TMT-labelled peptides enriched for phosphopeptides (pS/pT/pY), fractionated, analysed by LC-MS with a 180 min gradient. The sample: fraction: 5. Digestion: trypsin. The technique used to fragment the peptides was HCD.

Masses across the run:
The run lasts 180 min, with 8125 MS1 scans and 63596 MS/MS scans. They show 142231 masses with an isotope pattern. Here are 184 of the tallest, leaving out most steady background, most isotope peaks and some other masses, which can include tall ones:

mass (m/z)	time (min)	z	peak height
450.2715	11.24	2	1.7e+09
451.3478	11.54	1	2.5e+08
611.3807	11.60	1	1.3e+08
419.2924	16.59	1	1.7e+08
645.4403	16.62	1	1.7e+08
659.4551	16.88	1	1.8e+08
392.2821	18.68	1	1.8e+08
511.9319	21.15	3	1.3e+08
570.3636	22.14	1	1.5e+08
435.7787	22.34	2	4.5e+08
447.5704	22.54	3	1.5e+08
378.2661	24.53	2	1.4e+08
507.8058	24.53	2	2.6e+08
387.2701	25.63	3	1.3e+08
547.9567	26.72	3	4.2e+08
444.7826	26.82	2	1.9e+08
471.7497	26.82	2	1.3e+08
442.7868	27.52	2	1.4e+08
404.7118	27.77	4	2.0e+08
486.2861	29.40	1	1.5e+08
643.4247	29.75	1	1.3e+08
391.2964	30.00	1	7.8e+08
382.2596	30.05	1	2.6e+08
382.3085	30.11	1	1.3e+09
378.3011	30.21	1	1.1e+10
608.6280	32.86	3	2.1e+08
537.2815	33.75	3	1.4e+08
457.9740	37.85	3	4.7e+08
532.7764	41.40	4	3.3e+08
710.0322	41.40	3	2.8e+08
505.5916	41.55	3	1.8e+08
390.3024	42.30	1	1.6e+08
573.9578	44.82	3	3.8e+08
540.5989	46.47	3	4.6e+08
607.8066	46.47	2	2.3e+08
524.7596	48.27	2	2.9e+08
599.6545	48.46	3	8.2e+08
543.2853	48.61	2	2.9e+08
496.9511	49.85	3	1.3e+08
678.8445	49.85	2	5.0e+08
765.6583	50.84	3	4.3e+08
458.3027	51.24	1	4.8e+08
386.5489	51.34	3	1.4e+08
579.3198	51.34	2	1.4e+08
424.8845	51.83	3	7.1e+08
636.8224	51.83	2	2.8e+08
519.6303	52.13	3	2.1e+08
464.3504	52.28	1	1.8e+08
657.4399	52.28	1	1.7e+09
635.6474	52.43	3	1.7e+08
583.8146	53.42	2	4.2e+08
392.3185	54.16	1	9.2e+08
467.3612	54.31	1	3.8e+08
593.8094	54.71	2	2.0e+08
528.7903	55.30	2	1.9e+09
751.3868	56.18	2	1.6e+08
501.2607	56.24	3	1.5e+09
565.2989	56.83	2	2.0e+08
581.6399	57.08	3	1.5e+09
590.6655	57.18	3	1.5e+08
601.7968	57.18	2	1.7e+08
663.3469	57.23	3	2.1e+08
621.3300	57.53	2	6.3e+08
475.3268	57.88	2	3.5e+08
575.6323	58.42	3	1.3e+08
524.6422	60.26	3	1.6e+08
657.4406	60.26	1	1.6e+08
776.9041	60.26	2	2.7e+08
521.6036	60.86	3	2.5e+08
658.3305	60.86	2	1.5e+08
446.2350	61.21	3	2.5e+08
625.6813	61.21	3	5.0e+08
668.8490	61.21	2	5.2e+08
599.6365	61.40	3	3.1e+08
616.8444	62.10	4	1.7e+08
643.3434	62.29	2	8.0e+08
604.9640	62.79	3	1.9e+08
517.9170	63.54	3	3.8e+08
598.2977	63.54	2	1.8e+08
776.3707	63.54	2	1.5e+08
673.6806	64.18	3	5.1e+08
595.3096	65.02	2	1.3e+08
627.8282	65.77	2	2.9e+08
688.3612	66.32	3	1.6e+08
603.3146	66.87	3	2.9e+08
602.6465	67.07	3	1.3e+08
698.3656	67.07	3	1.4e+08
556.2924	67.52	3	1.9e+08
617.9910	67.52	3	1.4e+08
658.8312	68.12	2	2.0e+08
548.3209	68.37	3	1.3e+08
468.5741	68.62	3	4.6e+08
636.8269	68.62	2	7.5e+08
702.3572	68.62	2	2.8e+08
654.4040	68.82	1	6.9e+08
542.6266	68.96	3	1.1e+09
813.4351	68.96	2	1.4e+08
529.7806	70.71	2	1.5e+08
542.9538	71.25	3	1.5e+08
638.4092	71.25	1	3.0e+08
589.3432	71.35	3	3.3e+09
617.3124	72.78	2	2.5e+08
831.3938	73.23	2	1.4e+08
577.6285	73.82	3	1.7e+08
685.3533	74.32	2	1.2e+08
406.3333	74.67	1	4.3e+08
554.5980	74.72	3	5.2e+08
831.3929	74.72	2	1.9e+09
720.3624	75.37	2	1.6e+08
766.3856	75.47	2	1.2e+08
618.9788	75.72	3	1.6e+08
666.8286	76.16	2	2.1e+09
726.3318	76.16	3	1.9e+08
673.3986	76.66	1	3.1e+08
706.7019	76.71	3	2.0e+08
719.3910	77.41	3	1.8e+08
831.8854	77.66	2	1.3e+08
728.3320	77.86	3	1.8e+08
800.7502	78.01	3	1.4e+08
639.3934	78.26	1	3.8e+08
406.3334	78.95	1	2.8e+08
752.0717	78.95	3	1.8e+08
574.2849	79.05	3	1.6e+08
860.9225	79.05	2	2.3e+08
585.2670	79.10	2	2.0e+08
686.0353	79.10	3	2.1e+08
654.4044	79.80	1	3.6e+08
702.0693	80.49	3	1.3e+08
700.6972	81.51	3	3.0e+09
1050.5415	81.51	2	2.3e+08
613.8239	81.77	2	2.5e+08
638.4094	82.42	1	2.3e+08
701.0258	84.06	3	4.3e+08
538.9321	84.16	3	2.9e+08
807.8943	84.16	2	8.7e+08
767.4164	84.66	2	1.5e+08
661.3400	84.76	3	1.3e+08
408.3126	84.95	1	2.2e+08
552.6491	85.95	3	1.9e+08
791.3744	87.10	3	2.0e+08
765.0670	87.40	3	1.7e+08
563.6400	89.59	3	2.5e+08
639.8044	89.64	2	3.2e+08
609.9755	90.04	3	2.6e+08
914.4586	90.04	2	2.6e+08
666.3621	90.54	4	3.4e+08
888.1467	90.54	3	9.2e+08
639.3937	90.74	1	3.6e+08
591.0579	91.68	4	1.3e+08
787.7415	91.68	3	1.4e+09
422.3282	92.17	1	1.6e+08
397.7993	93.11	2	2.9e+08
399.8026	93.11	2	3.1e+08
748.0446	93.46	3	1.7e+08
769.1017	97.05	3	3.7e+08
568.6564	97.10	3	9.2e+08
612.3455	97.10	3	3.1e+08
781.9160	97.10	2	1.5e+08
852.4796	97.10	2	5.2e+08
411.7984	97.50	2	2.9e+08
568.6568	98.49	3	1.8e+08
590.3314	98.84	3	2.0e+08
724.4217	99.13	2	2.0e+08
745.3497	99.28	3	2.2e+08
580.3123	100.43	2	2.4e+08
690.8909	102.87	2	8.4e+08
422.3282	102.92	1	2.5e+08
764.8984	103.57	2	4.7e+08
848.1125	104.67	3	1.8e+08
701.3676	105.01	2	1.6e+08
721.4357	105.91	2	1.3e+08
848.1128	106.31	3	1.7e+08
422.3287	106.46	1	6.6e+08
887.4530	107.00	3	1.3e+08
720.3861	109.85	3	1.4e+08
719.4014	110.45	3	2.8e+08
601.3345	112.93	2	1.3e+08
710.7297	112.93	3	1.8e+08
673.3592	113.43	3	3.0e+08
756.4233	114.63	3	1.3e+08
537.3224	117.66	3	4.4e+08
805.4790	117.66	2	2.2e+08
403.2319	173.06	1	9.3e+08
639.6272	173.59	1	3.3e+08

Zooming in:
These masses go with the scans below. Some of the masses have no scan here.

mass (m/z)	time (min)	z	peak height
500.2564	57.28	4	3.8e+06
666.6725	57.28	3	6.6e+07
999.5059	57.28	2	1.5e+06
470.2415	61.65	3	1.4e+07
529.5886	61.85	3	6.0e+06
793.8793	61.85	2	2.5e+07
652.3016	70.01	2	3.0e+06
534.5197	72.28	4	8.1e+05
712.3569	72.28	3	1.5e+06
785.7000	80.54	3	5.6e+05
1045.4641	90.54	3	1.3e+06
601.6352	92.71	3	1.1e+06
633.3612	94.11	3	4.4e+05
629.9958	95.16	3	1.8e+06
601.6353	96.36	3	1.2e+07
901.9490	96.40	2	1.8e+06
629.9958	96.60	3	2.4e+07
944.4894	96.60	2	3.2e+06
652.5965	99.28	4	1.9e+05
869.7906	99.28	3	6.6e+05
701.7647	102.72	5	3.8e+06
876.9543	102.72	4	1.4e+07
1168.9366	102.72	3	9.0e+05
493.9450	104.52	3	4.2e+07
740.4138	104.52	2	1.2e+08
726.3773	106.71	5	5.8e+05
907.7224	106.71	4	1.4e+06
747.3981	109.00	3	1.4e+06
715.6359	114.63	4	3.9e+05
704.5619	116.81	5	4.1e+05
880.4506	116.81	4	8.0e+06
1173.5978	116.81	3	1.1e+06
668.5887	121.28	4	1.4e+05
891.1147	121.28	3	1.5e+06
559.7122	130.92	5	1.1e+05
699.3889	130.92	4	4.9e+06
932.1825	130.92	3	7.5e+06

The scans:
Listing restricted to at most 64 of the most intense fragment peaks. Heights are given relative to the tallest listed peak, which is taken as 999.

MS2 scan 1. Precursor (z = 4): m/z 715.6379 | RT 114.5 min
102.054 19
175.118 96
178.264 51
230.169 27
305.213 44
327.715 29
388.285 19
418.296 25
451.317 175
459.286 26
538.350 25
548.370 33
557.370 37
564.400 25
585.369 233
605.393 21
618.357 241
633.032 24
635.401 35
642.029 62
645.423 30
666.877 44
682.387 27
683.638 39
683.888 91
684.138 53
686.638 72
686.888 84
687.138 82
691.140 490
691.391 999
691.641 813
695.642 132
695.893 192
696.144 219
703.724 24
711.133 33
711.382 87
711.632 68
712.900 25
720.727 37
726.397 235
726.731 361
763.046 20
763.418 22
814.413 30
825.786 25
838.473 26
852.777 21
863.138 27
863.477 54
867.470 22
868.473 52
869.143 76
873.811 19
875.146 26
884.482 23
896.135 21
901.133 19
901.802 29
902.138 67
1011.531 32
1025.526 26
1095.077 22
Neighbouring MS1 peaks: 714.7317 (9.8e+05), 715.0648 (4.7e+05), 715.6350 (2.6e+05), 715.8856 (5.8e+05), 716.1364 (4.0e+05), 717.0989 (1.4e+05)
Assigned peaks:
ion	m/z
y1	175.118
y5	585.369
b1	418.296
b10++	712.900
b13++	884.482
b14+++	642.029
y8-H3PO4	838.473
y14-H3PO4++	763.418
b2-NH3	557.370
b3-NH3++	327.715
parent-H3PO4++++	691.140
parent-H2O++++	711.133
parent-NH3++++	711.382
immonium E	102.054
intact tag	305.213
parent-H3PO4++++ isotope	691.391
parent-H3PO4++++ 2nd isotope	691.641
parent-NH3++++ isotope	711.632
Likeliest peptide: (+304.21)-IRPPPELETSLTERPSS(+79.97)PSLLR (0.55) / (+304.21)-IRPPPELETSLTERPS(+79.97)SPSLLR (0.10)
The doubt is over which residue is modified.

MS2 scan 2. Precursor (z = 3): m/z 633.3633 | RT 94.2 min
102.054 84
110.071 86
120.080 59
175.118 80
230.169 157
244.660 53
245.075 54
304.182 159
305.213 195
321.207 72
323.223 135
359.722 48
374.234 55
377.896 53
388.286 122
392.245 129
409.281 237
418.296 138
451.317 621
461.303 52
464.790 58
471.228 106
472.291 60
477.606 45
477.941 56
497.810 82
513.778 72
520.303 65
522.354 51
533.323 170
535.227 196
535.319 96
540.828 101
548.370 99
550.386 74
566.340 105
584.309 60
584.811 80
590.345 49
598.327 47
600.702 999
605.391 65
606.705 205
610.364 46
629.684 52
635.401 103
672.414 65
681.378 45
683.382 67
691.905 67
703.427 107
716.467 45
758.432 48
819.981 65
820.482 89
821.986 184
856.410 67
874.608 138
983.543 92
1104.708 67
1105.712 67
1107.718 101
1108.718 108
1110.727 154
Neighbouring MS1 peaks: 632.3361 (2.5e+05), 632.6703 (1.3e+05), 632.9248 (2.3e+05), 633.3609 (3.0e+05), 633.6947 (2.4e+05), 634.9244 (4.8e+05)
Assigned peaks:
ion	m/z
y1	451.317
y4++	409.281
y7++	598.327
y9++	683.382
b1	418.296
b2	533.323
b3	590.345
b4	703.427
y10-H3PO4++	691.905
b7-H3PO4	983.543
parent-H3PO4+++	600.702
intact tag	305.213
Likeliest peptide: (+304.21)-LDGLPNS(+79.97)PIRK(+304.21) (0.95)

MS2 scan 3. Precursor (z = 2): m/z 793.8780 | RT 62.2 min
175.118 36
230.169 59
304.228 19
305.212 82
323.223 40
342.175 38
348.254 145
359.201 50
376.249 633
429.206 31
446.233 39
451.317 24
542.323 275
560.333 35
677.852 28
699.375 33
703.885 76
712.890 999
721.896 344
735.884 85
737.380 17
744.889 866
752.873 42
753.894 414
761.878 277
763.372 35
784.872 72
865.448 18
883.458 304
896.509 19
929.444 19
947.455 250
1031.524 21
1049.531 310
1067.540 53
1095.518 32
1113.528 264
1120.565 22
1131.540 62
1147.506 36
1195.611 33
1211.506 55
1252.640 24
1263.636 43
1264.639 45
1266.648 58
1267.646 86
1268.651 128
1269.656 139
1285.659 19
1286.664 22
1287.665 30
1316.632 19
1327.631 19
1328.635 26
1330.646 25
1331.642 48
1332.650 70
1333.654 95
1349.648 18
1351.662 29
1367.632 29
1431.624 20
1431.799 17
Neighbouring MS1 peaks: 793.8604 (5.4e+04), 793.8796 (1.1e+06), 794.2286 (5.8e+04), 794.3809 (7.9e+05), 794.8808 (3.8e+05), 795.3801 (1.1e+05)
Assigned peaks:
ion	m/z
y1	175.118
y3	359.201
y4	446.233
y7	763.372
y9	947.455
y11	1211.506
b1	376.249
y3-NH3	342.175
y4-NH3	429.206
y7-CH4SO	699.375
y9-CH4SO	883.458
y9-H2O	929.444
y11-H3PO4	1113.528
y11-CH4SO	1147.506
b3-H3PO4	542.323
b7-H3PO4	896.509
a1	348.254
parent-H3PO4++	744.889
parent-CH4SO++	761.878
parent-H2O++	784.872
intact tag	305.212
Likeliest peptide: (+304.21)-APS(+79.97)PSGLM(+15.99)SPSR (0.95)

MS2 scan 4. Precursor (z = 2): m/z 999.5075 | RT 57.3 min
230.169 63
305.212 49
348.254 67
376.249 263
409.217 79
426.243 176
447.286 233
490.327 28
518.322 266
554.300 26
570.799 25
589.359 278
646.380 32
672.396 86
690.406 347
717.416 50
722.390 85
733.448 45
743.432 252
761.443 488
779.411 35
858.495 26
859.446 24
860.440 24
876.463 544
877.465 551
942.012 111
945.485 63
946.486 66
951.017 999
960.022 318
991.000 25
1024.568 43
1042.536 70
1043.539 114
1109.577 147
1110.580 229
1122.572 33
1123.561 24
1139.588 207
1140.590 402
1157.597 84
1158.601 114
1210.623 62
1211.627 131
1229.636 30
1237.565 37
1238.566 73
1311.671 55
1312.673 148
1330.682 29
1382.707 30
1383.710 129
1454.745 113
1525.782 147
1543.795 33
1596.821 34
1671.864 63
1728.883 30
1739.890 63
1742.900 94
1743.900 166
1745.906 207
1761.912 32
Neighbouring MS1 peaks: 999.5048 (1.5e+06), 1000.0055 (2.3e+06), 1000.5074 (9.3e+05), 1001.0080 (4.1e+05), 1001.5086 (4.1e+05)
Assigned peaks:
ion	m/z
y4	426.243
y5	554.300
y7	722.390
y8	779.411
y9	876.463
y12	1237.565
b1	376.249
b2	447.286
b3	518.322
b4	589.359
b5	690.406
b6	761.443
b7	858.495
y4-NH3	409.217
y10-H3PO4	945.485
y11-H3PO4	1042.536
y12-H3PO4	1139.588
y13-H3PO4	1210.623
y14-H3PO4	1311.671
y15-H3PO4	1382.707
b5-H2O	672.396
b6-H2O	743.432
b9-H3PO4	1024.568
a1	348.254
a3	490.327
a6	733.448
intact tag	305.212
y9 isotope	877.465
y10-H3PO4 isotope	946.486
Likeliest peptide: (+304.21)-AAAATAPPS(+79.97)PGPAQPGPR (0.99)

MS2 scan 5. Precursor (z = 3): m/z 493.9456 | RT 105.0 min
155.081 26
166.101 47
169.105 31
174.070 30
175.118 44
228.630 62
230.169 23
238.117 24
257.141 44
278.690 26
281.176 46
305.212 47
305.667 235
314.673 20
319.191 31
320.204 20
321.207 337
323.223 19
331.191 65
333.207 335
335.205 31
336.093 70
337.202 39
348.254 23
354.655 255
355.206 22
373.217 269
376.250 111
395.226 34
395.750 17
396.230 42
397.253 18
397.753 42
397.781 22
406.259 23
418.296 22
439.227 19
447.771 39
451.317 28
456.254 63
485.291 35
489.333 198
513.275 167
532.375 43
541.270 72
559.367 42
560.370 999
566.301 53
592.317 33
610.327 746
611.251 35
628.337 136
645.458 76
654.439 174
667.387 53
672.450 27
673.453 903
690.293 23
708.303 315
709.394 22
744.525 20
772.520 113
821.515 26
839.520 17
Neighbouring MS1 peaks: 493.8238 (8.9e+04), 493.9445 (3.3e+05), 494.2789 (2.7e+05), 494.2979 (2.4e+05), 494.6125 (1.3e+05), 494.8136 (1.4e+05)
Assigned peaks:
ion	m/z
y1	175.118
y3	373.217
y5	611.251
y6	708.303
y6++	354.655
b1	376.250
b2	489.333
b3	560.370
b4	673.453
b5	772.520
y3-H2O	355.206
y4-H3PO4	456.254
y4-H3PO4++	228.630
y5-H3PO4	513.275
y5-H3PO4++	257.141
y6-H3PO4	610.327
y6-H2O	690.293
y6-H3PO4++	305.667
y7-H3PO4	709.394
a1	348.254
a3	532.375
a4	645.458
a5	744.525
int PG	155.081
int PGT(+79.97)	336.093
intact tag	305.212
Likeliest peptide: (+304.21)-ALALVPGT(+79.97)PTR (0.95)

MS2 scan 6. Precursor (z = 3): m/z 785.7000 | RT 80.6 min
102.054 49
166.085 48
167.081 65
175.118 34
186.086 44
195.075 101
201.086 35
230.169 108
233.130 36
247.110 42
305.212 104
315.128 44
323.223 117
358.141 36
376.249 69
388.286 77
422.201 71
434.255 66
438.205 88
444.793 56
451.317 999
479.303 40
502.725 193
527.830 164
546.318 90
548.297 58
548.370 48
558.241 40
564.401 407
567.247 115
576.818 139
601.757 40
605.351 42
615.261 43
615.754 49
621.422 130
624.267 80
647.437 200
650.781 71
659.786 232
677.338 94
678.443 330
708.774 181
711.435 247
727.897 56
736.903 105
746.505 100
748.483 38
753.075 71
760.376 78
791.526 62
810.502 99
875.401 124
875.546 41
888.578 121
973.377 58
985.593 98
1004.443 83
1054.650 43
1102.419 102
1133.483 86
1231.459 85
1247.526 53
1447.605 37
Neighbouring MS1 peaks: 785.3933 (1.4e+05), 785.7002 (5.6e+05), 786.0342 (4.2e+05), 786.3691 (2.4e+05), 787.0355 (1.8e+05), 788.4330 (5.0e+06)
Assigned peaks:
ion	m/z
y1	451.317
y2	564.401
y3	711.435
y4	810.502
b1	434.255
b2	548.297
b3	677.338
b5	973.377
b6	1102.419
b7	1231.459
y3-CH4SO	647.437
y4-CH4SO	746.505
y5-CH4SO	875.546
b4-H3PO4	760.376
b5-H3PO4	875.401
b6-H3PO4	1004.443
b7-H3PO4	1133.483
b8-H3PO4	1247.526
b10-H3PO4	1447.605
int ENA	315.128
immonium E	102.054
intact tag	305.212
Likeliest peptide: (+304.21)-ENET(+79.97)DEENAEVM(+15.99)IK(+304.21) (0.99)

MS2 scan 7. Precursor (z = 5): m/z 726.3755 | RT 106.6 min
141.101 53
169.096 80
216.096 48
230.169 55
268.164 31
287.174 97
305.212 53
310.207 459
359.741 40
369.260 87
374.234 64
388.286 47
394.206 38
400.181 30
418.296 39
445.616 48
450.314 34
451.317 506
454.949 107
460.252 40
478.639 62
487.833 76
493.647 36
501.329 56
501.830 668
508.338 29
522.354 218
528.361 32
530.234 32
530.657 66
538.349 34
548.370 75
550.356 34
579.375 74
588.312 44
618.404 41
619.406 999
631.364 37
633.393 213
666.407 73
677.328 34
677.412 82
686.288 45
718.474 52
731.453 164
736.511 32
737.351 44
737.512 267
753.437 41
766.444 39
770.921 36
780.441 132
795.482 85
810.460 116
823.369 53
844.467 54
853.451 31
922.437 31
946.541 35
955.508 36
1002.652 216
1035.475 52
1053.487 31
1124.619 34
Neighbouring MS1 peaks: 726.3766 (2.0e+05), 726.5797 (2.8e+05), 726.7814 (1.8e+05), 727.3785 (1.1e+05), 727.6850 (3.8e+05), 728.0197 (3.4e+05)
Assigned peaks:
ion	m/z
y1	451.317
y2	522.354
y3	619.406
y3++	310.207
y4	718.474
y4++	359.741
b1	737.512
b1++	369.260
b4	1002.652
b4++	501.830
b5++	550.356
b9++	780.441
b10++	844.467
y12-H3PO4++	770.921
b7-H3PO4++	633.393
b9-H3PO4++	731.453
b10-H3PO4++	795.482
b13-H3PO4++	946.541
int PA-CO	141.101
int PA	169.096
int QS	216.096
int PAV	268.164
int SQSP	400.181
int PPAPP	460.252
int PPS(+79.97)PVQ	686.288
intact tag	305.212
Likeliest peptide: (+304.21)-K(+304.21)PPAPPS(+79.97)PVQSQSPSTNWS(+79.97)PAVPAK(+304.21) (0.75) / (+304.21)-K(+304.21)PPAPPS(+79.97)PVQSQSPS(+79.97)TNWSPAVPAK(+304.21) (0.05)
The doubt is over which residue is modified.

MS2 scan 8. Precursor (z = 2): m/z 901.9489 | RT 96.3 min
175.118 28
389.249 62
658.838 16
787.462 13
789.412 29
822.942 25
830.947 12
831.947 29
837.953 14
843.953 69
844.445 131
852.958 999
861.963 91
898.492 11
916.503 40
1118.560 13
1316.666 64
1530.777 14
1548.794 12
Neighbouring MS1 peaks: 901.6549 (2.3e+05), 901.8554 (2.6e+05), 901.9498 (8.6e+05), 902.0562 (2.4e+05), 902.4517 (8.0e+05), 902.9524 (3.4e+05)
Assigned peaks:
ion	m/z
y1	175.118
y3	389.249
y7	787.462
y8	916.503
y10	1118.560
y8-H2O	898.492
b5-H3PO4	789.412
b10-H3PO4	1316.666
b10-H3PO4++	658.838
parent-H3PO4++	852.958
Likeliest peptide: (+304.21)-GS(+79.97)RSDELLGDLTR (0.85)

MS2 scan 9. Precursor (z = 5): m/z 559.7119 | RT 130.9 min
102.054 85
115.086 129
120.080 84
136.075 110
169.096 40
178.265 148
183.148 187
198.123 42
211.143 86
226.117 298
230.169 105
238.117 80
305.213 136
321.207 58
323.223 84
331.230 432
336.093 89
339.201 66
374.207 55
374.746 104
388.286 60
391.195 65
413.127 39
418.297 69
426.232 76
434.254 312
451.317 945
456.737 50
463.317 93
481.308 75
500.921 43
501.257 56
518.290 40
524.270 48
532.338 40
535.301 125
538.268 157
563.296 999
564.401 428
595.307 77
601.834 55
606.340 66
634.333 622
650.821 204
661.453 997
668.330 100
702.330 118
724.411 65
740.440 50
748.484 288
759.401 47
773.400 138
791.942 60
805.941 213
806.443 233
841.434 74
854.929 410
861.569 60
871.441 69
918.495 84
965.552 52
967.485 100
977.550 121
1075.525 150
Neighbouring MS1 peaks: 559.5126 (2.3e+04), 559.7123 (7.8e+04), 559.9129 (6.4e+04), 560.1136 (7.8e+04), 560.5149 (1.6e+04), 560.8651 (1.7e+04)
Assigned peaks:
ion	m/z
y1	451.317
y2	564.401
y3	661.453
y3++	331.230
y4	748.484
y4++	374.746
y5	861.569
b1	434.254
b2	563.296
b3	634.333
b9++	668.330
b11++	773.400
b12++	854.929
b14++	967.485
b6-H3PO4	871.441
b11-H3PO4++	724.411
b12-H3PO4++	805.941
b14-H3PO4++	918.495
a2	535.301
a3	606.340
int AP	169.096
int PL-CO	183.148
int PQ-CO	198.123
int PL	211.143
int PQ	226.117
int PAS(+79.97)	336.093
int PQI	339.201
int PLY	374.207
int PQIS	426.232
int PAS(+79.97)PLR	702.330
int PLRPLY	740.440
immonium E	102.054
immonium Y	136.075
intact tag	305.213
b12-H3PO4++ isotope	806.443
Likeliest peptide: (+304.21)-EEAPAS(+79.97)PLRPLYPQISPLK(+304.21) (0.95)

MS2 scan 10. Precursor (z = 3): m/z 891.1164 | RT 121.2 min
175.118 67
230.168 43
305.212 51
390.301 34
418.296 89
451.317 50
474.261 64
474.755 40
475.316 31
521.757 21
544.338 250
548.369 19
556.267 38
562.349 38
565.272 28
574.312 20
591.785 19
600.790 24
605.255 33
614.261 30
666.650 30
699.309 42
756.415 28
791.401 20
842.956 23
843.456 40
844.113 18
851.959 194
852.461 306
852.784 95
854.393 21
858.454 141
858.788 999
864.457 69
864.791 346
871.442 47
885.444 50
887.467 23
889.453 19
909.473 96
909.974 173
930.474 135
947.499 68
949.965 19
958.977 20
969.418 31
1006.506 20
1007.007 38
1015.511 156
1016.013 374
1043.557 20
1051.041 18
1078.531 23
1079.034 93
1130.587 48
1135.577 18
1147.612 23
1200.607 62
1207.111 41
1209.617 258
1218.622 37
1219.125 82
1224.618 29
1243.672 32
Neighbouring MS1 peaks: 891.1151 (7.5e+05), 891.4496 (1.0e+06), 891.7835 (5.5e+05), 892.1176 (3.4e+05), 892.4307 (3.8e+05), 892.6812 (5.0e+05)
Assigned peaks:
ion	m/z
y1	175.118
y4	474.261
y8	947.499
y10	1147.612
y10++	574.312
y16++	851.959
y17++	909.473
y19++	1015.511
b1	418.296
b2	475.316
b5	854.393
b6	969.418
y8-NH3	930.474
y9-NH3	1043.557
y10-NH3	1130.587
y11-NH3	1243.672
y16-H2O++	842.956
y19-H2O++	1006.506
y19-NH3++	1007.007
y21-H3PO4++	1078.531
b3-H3PO4	544.338
b5-H3PO4	756.415
b6-H3PO4	871.442
a1	390.301
parent-H3PO4+++	858.454
parent-NH3+++	885.444
intact tag	305.212
y16-H2O++ isotope	843.456
y16++ isotope	852.461
y17++ isotope	909.974
y19++ isotope	1016.013
Likeliest peptide: (+304.21)-LGS(+79.97)PDDGNSALLSLPGYRPTTR (0.90)

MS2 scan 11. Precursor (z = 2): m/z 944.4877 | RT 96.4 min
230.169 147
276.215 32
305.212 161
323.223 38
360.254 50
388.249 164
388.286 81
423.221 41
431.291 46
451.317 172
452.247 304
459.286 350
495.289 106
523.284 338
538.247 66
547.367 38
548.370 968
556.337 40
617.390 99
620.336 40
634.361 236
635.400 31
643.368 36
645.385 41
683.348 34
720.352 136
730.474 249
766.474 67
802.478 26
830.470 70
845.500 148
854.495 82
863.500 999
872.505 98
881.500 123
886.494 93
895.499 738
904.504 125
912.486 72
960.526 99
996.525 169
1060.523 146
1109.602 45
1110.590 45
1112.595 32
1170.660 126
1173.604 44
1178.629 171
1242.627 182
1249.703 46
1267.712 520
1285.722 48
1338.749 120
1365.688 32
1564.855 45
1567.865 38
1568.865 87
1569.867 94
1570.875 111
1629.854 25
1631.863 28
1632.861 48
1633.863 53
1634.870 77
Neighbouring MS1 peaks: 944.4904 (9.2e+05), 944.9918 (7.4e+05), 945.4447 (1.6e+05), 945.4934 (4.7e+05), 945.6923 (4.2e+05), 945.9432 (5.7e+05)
Assigned peaks:
ion	m/z
y1	451.317
y2	548.370
y9	1365.688
y9++	683.348
b1	452.247
b2	523.284
b3	620.336
b5	830.470
b7	1060.523
b8	1173.604
y3-H3PO4	617.390
y4-H3PO4	730.474
y5-H3PO4	845.500
y6-H3PO4	960.526
y8-H3PO4	1170.660
y9-H3PO4	1267.712
y9-H3PO4++	634.361
y10-H3PO4	1338.749
b2-CH4SO	459.286
b3-CH4SO	556.337
b5-CH4SO	766.474
b6-CH4SO	881.500
b7-CH4SO	996.525
b8-CH4SO	1109.602
b9-H3PO4	1242.627
a2	495.289
a5	802.478
parent-H3PO4++	895.499
parent-CH4SO++	912.486
int PPID	423.221
int PPIDD	538.247
intact tag	305.212
Likeliest peptide: (+304.21)-M(+15.99)APPIDDLS(+79.97)PK(+304.21) (0.99)

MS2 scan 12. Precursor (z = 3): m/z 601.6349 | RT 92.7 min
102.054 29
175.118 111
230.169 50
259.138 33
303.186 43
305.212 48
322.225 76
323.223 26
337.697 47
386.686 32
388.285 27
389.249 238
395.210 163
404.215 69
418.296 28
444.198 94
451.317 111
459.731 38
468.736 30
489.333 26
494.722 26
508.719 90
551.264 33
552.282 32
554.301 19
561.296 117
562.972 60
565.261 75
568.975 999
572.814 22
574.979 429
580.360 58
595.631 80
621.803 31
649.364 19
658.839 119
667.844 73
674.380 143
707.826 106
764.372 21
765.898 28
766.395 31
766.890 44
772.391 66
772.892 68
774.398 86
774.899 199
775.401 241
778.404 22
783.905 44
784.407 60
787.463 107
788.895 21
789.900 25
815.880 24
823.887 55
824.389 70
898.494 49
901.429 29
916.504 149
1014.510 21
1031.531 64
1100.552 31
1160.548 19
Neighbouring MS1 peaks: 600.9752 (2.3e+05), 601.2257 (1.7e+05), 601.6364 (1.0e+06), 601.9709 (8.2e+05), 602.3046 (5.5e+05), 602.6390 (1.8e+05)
The same neutral mass as scan 8, at another charge, but 4 min earlier. A modification may sit on another residue here, which would move the fragments between the two sites. The peaks in common include scan 8's y1, y3, y7 and y8.
Assigned peaks:
ion	m/z
y1	175.118
y3	389.249
y5	561.296
y6	674.380
y6++	337.697
y7	787.463
y8	916.504
y9	1031.531
b3++	303.186
b4++	386.686
b5++	444.198
b6++	508.719
b7++	565.261
b8++	621.803
b10++	707.826
b11++	764.372
y2-NH3	259.138
y8-H2O	898.494
y9-NH3	1014.510
y10-H3PO4	1100.552
b5-H3PO4++	395.210
b6-H3PO4++	459.731
b8-H3PO4++	572.814
b10-H3PO4++	658.839
b12-H3PO4++	765.898
parent-H3PO4+++	568.975
parent-H2O+++	595.631
immonium E	102.054
intact tag	305.212
b12-H3PO4++ isotope	766.395
b12-H3PO4++ 2nd isotope	766.890
Likeliest peptide: (+304.21)-GSRS(+79.97)DELLGDLTR (0.90) / (+304.21)-GS(+79.97)RSDELLGDLTR (0.10)
The doubt is over which residue is modified.

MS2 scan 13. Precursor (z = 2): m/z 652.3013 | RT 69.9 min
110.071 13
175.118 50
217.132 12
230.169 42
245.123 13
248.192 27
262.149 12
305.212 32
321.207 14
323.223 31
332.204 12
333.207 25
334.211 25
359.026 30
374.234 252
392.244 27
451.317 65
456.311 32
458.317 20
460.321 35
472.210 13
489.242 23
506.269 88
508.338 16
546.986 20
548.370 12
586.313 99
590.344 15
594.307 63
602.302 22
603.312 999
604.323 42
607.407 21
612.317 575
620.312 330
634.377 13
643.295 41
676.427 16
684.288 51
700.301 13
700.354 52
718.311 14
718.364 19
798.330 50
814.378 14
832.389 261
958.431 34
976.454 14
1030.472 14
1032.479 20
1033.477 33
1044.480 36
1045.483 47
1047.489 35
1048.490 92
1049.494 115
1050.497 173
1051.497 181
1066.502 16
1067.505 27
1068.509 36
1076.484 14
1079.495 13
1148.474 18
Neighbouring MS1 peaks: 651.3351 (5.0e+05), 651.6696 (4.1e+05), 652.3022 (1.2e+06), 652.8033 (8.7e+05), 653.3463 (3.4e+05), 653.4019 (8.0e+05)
Assigned peaks:
ion	m/z
y1	175.118
y2	262.149
y4	506.269
y5	620.312
y7	832.389
b1	472.210
b3	684.288
b4	798.330
y2-NH3	245.123
y4-NH3	489.242
y5-H2O	602.302
y6-NH3	718.311
y7-H2O	814.378
b3-H3PO4	586.313
b4-H3PO4	700.354
parent-H3PO4++	603.312
parent-H2O++	643.295
intact tag	305.212
Likeliest peptide: (+304.21)-S(+79.97)PDNPFSR (0.99)

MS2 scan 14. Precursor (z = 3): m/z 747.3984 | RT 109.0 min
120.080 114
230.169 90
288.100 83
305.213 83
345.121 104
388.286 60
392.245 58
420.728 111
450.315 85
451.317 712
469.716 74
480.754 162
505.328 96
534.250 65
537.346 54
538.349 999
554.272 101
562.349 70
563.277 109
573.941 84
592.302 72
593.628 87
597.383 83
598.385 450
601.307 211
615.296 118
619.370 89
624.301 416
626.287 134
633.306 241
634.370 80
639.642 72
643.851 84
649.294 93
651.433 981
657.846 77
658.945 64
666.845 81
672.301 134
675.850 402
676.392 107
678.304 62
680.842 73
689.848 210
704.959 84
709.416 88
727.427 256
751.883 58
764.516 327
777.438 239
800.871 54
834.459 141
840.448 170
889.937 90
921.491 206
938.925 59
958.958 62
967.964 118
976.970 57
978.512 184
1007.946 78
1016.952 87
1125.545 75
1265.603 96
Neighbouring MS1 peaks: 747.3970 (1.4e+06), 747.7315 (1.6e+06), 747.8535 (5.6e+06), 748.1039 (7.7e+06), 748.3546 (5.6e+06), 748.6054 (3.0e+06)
Assigned peaks:
ion	m/z
y1	451.317
y2	538.349
y3	651.433
y4	764.516
b1	392.245
b2	505.328
b3	562.349
b4	619.370
b5	676.392
b6	777.438
b7	834.459
b8	921.491
b9	978.512
b10	1125.545
b12-H3PO4	1265.603
intact tag	305.213
Likeliest peptide: (+304.21)-SLGGGTGSGM(+15.99)GT(+79.97)LLISK(+304.21) (0.50) / (+304.21)-SLGGGTGSGM(+15.99)GT(+79.97)LLLSK(+304.21) (0.50)
Leucine and isoleucine cannot be told apart here.

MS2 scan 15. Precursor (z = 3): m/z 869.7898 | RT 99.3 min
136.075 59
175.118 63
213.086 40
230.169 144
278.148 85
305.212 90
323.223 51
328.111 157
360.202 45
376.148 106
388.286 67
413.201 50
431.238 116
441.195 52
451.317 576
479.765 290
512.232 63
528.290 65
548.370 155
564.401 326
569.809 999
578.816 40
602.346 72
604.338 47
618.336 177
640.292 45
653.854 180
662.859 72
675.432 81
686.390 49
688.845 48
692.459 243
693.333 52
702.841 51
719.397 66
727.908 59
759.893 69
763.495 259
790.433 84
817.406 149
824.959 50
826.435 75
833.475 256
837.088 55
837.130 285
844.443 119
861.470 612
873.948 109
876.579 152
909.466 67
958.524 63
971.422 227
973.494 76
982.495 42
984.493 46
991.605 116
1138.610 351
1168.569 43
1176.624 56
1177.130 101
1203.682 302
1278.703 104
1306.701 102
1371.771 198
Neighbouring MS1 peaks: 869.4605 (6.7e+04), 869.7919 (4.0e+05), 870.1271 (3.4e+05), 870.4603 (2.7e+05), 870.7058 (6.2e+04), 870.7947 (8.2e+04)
Assigned peaks:
ion	m/z
y1	451.317
y2	564.401
y3	692.459
y4	763.495
y5	876.579
y6	991.605
y8	1203.682
y8++	602.346
y10	1371.771
y10++	686.390
y13++	873.948
y14++	909.466
b3	719.397
b3++	360.202
b4	790.433
b5	861.470
b5++	431.238
b6	958.524
b6++	479.765
b7++	528.290
b10++	702.841
y3-NH3	675.432
y11-H3PO4++	727.908
y13-H3PO4++	824.959
b5-NH3	844.443
b8-H3PO4	1138.610
b8-H3PO4++	569.809
b9-H3PO4++	618.336
b10-H3PO4	1306.701
b10-H3PO4++	653.854
b12-H3PO4++	759.893
b13-H3PO4++	817.406
b16-H3PO4++	973.494
a5	833.475
parent-H3PO4+++	837.130
int PD	213.086
int PDD	328.111
int PDDL	441.195
int PDDLA	512.232
int PDDLAQ	640.292
intact tag	305.212
Likeliest peptide: (+304.21)-REEAAPPT(+79.97)PAPDDLAQLK(+304.21) (0.99)

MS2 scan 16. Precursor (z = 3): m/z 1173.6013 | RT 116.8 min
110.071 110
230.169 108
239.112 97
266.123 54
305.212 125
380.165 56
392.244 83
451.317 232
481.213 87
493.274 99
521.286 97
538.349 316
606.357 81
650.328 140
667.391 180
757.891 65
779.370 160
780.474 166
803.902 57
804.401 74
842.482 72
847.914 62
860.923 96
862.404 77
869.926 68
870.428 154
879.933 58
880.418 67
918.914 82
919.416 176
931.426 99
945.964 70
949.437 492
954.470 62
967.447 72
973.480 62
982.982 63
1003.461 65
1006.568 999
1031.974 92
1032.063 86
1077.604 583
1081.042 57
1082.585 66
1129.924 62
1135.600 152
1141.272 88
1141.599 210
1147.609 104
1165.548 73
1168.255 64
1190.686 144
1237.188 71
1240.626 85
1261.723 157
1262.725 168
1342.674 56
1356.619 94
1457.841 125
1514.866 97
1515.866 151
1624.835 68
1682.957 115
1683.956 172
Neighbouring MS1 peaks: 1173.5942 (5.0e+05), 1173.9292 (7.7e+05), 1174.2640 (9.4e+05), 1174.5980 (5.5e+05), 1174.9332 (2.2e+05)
Assigned peaks:
ion	m/z
y1	451.317
y2	538.349
y3	667.391
y4	780.474
y6	1006.568
y7	1077.604
y8	1190.686
y9	1261.723
y11	1457.841
y12	1514.866
y14	1682.957
b1	392.244
b2	521.286
b3	650.328
b4	779.370
b5	880.418
b9	1356.619
b13++	918.914
b14++	967.447
b5-H2O	862.404
b6-H3PO4	949.437
b13-H3PO4++	869.926
int TH	239.112
int HQ	266.123
int HQN	380.165
int THQN	481.213
int PAGPVA	493.274
immonium H	110.071
intact tag	305.212
b13++ isotope	919.416
y9 isotope	1262.725
y12 isotope	1515.866
y14 isotope	1683.956
Likeliest peptide: (+304.21)-SEEETS(+79.97)PLVTHQNPAGPVAIAPELESK(+304.21) (0.85)

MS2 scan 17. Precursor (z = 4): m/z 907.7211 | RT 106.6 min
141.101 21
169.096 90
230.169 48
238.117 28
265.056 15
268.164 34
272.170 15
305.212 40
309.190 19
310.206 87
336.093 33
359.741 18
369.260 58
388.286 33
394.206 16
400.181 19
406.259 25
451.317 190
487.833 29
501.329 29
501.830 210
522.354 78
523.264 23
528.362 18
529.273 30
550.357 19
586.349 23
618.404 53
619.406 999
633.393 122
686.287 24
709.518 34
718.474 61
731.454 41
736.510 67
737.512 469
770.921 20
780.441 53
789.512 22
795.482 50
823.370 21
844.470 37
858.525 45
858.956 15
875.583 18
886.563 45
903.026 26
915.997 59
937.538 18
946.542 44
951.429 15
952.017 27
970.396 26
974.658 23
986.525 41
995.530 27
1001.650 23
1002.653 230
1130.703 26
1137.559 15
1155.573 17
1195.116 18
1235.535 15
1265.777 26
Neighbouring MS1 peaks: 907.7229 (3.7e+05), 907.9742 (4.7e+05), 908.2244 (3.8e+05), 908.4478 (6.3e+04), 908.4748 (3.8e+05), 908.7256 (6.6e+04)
Assigned peaks:
ion	m/z
y1	451.317
y2	522.354
y3	619.406
y3++	310.206
y4	718.474
y4++	359.741
y5	789.512
y6	886.563
b1	737.512
b1++	369.260
b4	1002.653
b4++	501.830
b5++	550.357
b9++	780.441
b10++	844.470
b12++	952.017
b13++	995.530
b17++	1195.116
y12-H3PO4++	770.921
b7-H3PO4	1265.777
b7-H3PO4++	633.393
b9-H3PO4++	731.454
b10-H3PO4++	795.482
b12-H3PO4++	903.026
b13-H3PO4++	946.542
b13-H2O++	986.525
a1	709.518
a4	974.658
int PA-CO	141.101
int PA	169.096
int PS(+79.97)	265.056
int PAV	268.164
int S(+79.97)PA	336.093
int SQSP	400.181
int PPS(+79.97)PVQ	686.287
intact tag	305.212
Likeliest peptide: (+304.21)-K(+304.21)PPAPPS(+79.97)PVQSQSPSTNWS(+79.97)PAVPAK(+304.21) (0.90)

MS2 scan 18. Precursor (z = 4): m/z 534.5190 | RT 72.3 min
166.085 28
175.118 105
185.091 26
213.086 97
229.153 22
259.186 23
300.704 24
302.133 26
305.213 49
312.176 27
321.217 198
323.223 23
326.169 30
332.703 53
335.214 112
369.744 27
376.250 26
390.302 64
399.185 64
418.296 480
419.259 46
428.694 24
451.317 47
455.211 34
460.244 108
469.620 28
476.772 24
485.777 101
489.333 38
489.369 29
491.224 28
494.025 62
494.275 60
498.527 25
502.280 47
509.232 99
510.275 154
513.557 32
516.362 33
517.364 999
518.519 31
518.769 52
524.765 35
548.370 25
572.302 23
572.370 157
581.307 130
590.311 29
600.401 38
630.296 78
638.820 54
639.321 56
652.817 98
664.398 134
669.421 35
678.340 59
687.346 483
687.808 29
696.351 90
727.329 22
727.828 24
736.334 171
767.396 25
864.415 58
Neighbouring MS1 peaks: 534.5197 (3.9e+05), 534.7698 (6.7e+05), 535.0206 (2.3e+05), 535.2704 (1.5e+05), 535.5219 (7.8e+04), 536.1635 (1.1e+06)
Assigned peaks:
ion	m/z
y1	175.118
y2	312.176
y4	510.275
y8++	509.232
y10++	630.296
y11++	687.808
y12++	736.334
y12+++	491.224
b1	418.296
b2	517.364
b3	664.398
y8-H3PO4++	460.244
y9-H3PO4++	524.765
y10-H3PO4++	581.307
y11-H3PO4++	638.820
y12-H3PO4++	687.346
y12-H2O++	727.329
b3-CH4SO	600.401
a1	390.302
a2	489.369
parent-CH4SO++++	518.519
int PS	185.091
int PD	213.086
int PDL	326.169
int PDLE	455.211
intact tag	305.213
parent-CH4SO++++ isotope	518.769
y11-H3PO4++ isotope	639.321
y12-H2O++ isotope	727.828
Likeliest peptide: (+304.21)-IVM(+15.99)PDLEPSRS(+79.97)PTHR (0.85) / (+304.21)-IVM(+15.99)PDLEPS(+79.97)RSPTHR (0.10)
The doubt is over which residue is modified.

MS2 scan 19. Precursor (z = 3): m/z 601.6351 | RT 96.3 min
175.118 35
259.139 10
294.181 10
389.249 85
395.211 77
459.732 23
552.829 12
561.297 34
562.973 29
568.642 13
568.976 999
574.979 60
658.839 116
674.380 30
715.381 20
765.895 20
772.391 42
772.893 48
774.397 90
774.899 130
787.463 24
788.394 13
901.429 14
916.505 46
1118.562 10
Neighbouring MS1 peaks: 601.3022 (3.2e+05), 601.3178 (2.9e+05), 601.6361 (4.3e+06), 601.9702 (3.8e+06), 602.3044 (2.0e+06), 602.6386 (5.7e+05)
Same neutral mass as scan 8, in a different charge state and at about the same time. The peaks in common include that scan's y1, y3, y7, y8 and y10.
Assigned peaks:
ion	m/z
y1	175.118
y3	389.249
y5	561.297
y6	674.380
y7	787.463
y8	916.505
y10	1118.562
y2-NH3	259.139
b3-H3PO4++	294.181
b5-H3PO4++	395.211
b6-H3PO4++	459.732
b10-H3PO4++	658.839
b11-H3PO4++	715.381
parent-H3PO4+++	568.976
Likeliest peptide: (+304.21)-GS(+79.97)RSDELLGDLTR (0.95)

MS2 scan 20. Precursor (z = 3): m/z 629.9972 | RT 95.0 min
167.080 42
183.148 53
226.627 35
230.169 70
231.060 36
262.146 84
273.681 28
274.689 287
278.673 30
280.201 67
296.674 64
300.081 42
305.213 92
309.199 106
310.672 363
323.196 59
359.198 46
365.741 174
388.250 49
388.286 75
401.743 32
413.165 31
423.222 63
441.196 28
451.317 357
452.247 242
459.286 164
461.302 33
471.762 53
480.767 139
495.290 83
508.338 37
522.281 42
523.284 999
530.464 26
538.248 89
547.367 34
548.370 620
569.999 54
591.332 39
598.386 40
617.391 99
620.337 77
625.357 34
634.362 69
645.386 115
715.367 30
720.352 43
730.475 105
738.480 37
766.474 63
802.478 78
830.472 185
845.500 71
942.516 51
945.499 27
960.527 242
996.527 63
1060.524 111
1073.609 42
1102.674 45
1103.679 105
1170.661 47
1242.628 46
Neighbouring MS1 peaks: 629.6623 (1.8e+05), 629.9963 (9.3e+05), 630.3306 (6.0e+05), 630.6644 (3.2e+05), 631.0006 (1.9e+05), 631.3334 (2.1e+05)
The same neutral mass as scan 11, at another charge. Shared peaks include that scan's b1, b2, b3, b5, b7, y1 and y2.
Assigned peaks:
ion	m/z
y1	451.317
y2	548.370
y2++	274.689
y3	715.367
b1	452.247
b2	523.284
b3	620.337
b5	830.472
b6	945.499
b7	1060.524
y3-H3PO4	617.391
y3-H3PO4++	309.199
y4-H3PO4	730.475
y4-H3PO4++	365.741
y5-H3PO4	845.500
y6-H3PO4	960.527
y6-H3PO4++	480.767
y7-H3PO4	1073.609
y8-H3PO4	1170.661
y9-H3PO4++	634.362
b2-CH4SO	459.286
b5-CH4SO	766.474
b7-CH4SO	996.527
b9-H3PO4	1242.628
a2	495.290
a5	802.478
int DD	231.060
int PPID	423.222
int PIDD	441.196
int PPIDD	538.248
intact tag	305.213
Likeliest peptide: (+304.21)-M(+15.99)APPIDDLS(+79.97)PK(+304.21) (0.99)

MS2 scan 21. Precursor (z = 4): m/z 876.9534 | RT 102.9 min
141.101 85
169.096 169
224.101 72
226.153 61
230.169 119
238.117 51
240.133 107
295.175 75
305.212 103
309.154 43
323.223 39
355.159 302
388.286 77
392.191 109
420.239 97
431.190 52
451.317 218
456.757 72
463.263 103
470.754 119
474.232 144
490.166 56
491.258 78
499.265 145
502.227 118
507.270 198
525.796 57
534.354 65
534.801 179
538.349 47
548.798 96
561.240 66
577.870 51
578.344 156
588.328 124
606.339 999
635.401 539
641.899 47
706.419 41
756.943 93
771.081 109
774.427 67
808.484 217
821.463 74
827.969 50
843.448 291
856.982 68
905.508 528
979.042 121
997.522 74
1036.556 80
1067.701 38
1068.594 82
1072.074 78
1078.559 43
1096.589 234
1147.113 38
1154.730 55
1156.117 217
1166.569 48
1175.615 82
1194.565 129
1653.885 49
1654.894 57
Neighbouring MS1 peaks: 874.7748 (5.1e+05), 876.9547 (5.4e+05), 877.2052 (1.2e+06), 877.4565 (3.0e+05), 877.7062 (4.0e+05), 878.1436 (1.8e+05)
Assigned peaks:
ion	m/z
y1	451.317
y2	538.349
y3	635.401
y4	1067.701
y4++	534.354
y5	1154.730
y5++	577.870
y6++	641.899
y7++	706.419
y8++	756.943
y9++	821.463
y10++	856.982
y11++	905.508
y12++	979.042
y13++	1036.556
y14++	1072.074
y16++	1156.117
y16+++	771.081
b1	420.239
b2	507.270
b3	606.339
b5	774.427
b9	1194.565
y16-H2O++	1147.113
b3-H2O	588.328
b6-H3PO4	843.448
b8-H3PO4	997.522
b9-H3PO4	1096.589
a3	578.344
a9	1166.569
int PA-CO	141.101
int PA	169.096
int PAA	240.133
int PAAD	355.159
int ADFP	431.190
int PAS(+79.97)PG	490.166
int PAADF	502.227
intact tag	305.212
Likeliest peptide: (+304.21)-DSVPAS(+79.97)PGVPAADFPAETEQSK(+304.21)PSK(+304.21) (0.99)

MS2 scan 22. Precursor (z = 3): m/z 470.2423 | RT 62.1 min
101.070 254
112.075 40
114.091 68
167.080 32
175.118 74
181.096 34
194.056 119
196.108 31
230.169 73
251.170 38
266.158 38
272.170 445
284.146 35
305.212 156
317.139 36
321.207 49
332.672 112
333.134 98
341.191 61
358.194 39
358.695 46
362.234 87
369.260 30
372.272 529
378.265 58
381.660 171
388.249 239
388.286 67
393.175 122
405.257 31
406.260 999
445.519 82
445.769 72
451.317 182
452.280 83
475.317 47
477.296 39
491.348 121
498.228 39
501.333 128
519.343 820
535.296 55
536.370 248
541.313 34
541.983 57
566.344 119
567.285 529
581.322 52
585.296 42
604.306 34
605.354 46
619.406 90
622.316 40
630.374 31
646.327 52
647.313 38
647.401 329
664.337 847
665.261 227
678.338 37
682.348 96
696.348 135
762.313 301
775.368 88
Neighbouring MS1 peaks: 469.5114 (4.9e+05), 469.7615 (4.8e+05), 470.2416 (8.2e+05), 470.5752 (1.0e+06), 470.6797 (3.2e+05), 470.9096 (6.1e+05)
Assigned peaks:
ion	m/z
y1	175.118
y2	272.170
y5	665.261
y5++	333.134
y6	762.313
y6++	381.660
b1	406.260
b2	519.343
b3	647.401
y3-H3PO4	341.191
y5-H3PO4	567.285
y5-H3PO4++	284.146
y6-H3PO4	664.337
y6-H3PO4++	332.672
b2-H2O	501.333
b3-NH3	630.374
a1	378.265
a2	491.348
a3	619.406
immonium Q	101.070
intact tag	305.212
Likeliest peptide: (+304.21)-TLQPPES(+79.97)PR (0.99)

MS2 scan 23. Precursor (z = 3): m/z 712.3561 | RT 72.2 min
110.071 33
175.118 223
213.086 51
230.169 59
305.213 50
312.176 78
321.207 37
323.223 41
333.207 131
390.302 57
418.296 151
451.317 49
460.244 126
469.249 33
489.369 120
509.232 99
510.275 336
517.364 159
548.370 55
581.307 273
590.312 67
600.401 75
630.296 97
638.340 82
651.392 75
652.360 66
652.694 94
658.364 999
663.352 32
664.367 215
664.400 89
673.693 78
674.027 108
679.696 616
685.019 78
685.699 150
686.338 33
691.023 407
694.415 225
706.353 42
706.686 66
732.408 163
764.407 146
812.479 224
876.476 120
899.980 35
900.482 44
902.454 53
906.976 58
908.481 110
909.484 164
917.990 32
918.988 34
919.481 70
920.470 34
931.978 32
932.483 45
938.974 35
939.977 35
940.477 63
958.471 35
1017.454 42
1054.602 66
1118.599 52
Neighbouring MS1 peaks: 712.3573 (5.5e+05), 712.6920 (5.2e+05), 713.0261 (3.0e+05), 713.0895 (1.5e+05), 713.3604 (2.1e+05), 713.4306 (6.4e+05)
The same neutral mass as scan 18, in a different charge state and at about the same time. Shared peaks include scan 18's b1, b2, b3, y1, y2, y4, y8++ and y10++.
Assigned peaks:
ion	m/z
y1	175.118
y2	312.176
y4	510.275
y8	1017.454
y8++	509.232
y10++	630.296
b1	418.296
b2	517.364
b3	664.400
b5	876.476
b7	1118.599
y8-H3PO4	919.481
y8-H3PO4++	460.244
y10-H3PO4++	581.307
b3-CH4SO	600.401
b5-CH4SO	812.479
b7-CH4SO	1054.602
b11-H3PO4++	764.407
b14-H3PO4++	931.978
a1	390.302
a2	489.369
parent-H3PO4+++	679.696
parent-CH4SO+++	691.023
parent-H2O+++	706.353
parent-NH3+++	706.686
int PD	213.086
immonium H	110.071
intact tag	305.213
b14-H3PO4++ isotope	932.483
Likeliest peptide: (+304.21)-IVM(+15.99)PDLEPSRS(+79.97)PTHR (0.95) / (+304.21)-IVM(+15.99)PDLEPS(+79.97)RSPTHR (0.05)
The doubt is over which residue is modified.

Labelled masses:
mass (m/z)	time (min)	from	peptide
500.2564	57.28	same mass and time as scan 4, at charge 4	(+304.21)-AAAATAPPS(+79.97)PGPAQPGPR
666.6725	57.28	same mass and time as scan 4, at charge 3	(+304.21)-AAAATAPPS(+79.97)PGPAQPGPR
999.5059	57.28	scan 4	(+304.21)-AAAATAPPS(+79.97)PGPAQPGPR
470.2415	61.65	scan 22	(+304.21)-TLQPPES(+79.97)PR
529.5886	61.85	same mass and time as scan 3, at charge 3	(+304.21)-APS(+79.97)PSGLM(+15.99)SPSR
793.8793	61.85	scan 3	(+304.21)-APS(+79.97)PSGLM(+15.99)SPSR
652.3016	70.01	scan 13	(+304.21)-S(+79.97)PDNPFSR
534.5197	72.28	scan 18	(+304.21)-IVM(+15.99)PDLEPSRS(+79.97)PTHR (site uncertain)
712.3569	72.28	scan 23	(+304.21)-IVM(+15.99)PDLEPSRS(+79.97)PTHR (site uncertain)
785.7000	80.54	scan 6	(+304.21)-ENET(+79.97)DEENAEVM(+15.99)IK(+304.21)
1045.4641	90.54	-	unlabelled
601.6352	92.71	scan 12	(+304.21)-GSRS(+79.97)DELLGDLTR (site uncertain)
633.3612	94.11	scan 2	(+304.21)-LDGLPNS(+79.97)PIRK(+304.21)
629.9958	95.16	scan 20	(+304.21)-M(+15.99)APPIDDLS(+79.97)PK(+304.21)
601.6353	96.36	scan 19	(+304.21)-GS(+79.97)RSDELLGDLTR
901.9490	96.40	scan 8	(+304.21)-GS(+79.97)RSDELLGDLTR
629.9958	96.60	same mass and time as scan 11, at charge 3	(+304.21)-M(+15.99)APPIDDLS(+79.97)PK(+304.21)
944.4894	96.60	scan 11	(+304.21)-M(+15.99)APPIDDLS(+79.97)PK(+304.21)
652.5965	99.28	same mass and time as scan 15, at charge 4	(+304.21)-REEAAPPT(+79.97)PAPDDLAQLK(+304.21)
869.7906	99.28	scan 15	(+304.21)-REEAAPPT(+79.97)PAPDDLAQLK(+304.21)
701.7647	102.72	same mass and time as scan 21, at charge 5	(+304.21)-DSVPAS(+79.97)PGVPAADFPAETEQSK(+304.21)PSK(+304.21)
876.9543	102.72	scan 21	(+304.21)-DSVPAS(+79.97)PGVPAADFPAETEQSK(+304.21)PSK(+304.21)
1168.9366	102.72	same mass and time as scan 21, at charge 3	(+304.21)-DSVPAS(+79.97)PGVPAADFPAETEQSK(+304.21)PSK(+304.21)
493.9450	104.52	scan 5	(+304.21)-ALALVPGT(+79.97)PTR
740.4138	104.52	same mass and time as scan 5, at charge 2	(+304.21)-ALALVPGT(+79.97)PTR
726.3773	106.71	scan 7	(+304.21)-K(+304.21)PPAPPS(+79.97)PVQSQSPSTNWS(+79.97)PAVPAK(+304.21) (uncertain)
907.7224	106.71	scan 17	(+304.21)-K(+304.21)PPAPPS(+79.97)PVQSQSPSTNWS(+79.97)PAVPAK(+304.21)
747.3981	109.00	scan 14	(+304.21)-SLGGGTGSGM(+15.99)GT(+79.97)LLISK(+304.21) (I or L uncertain)
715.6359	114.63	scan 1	(+304.21)-IRPPPELETSLTERPSS(+79.97)PSLLR (uncertain)
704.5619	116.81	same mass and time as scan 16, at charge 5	(+304.21)-SEEETS(+79.97)PLVTHQNPAGPVAIAPELESK(+304.21)
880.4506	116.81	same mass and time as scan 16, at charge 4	(+304.21)-SEEETS(+79.97)PLVTHQNPAGPVAIAPELESK(+304.21)
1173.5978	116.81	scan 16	(+304.21)-SEEETS(+79.97)PLVTHQNPAGPVAIAPELESK(+304.21)
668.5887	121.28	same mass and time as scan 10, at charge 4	(+304.21)-LGS(+79.97)PDDGNSALLSLPGYRPTTR
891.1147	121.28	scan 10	(+304.21)-LGS(+79.97)PDDGNSALLSLPGYRPTTR
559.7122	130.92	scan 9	(+304.21)-EEAPAS(+79.97)PLRPLYPQISPLK(+304.21)
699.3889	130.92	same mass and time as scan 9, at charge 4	(+304.21)-EEAPAS(+79.97)PLRPLYPQISPLK(+304.21)
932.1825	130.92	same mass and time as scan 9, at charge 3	(+304.21)-EEAPAS(+79.97)PLRPLYPQISPLK(+304.21)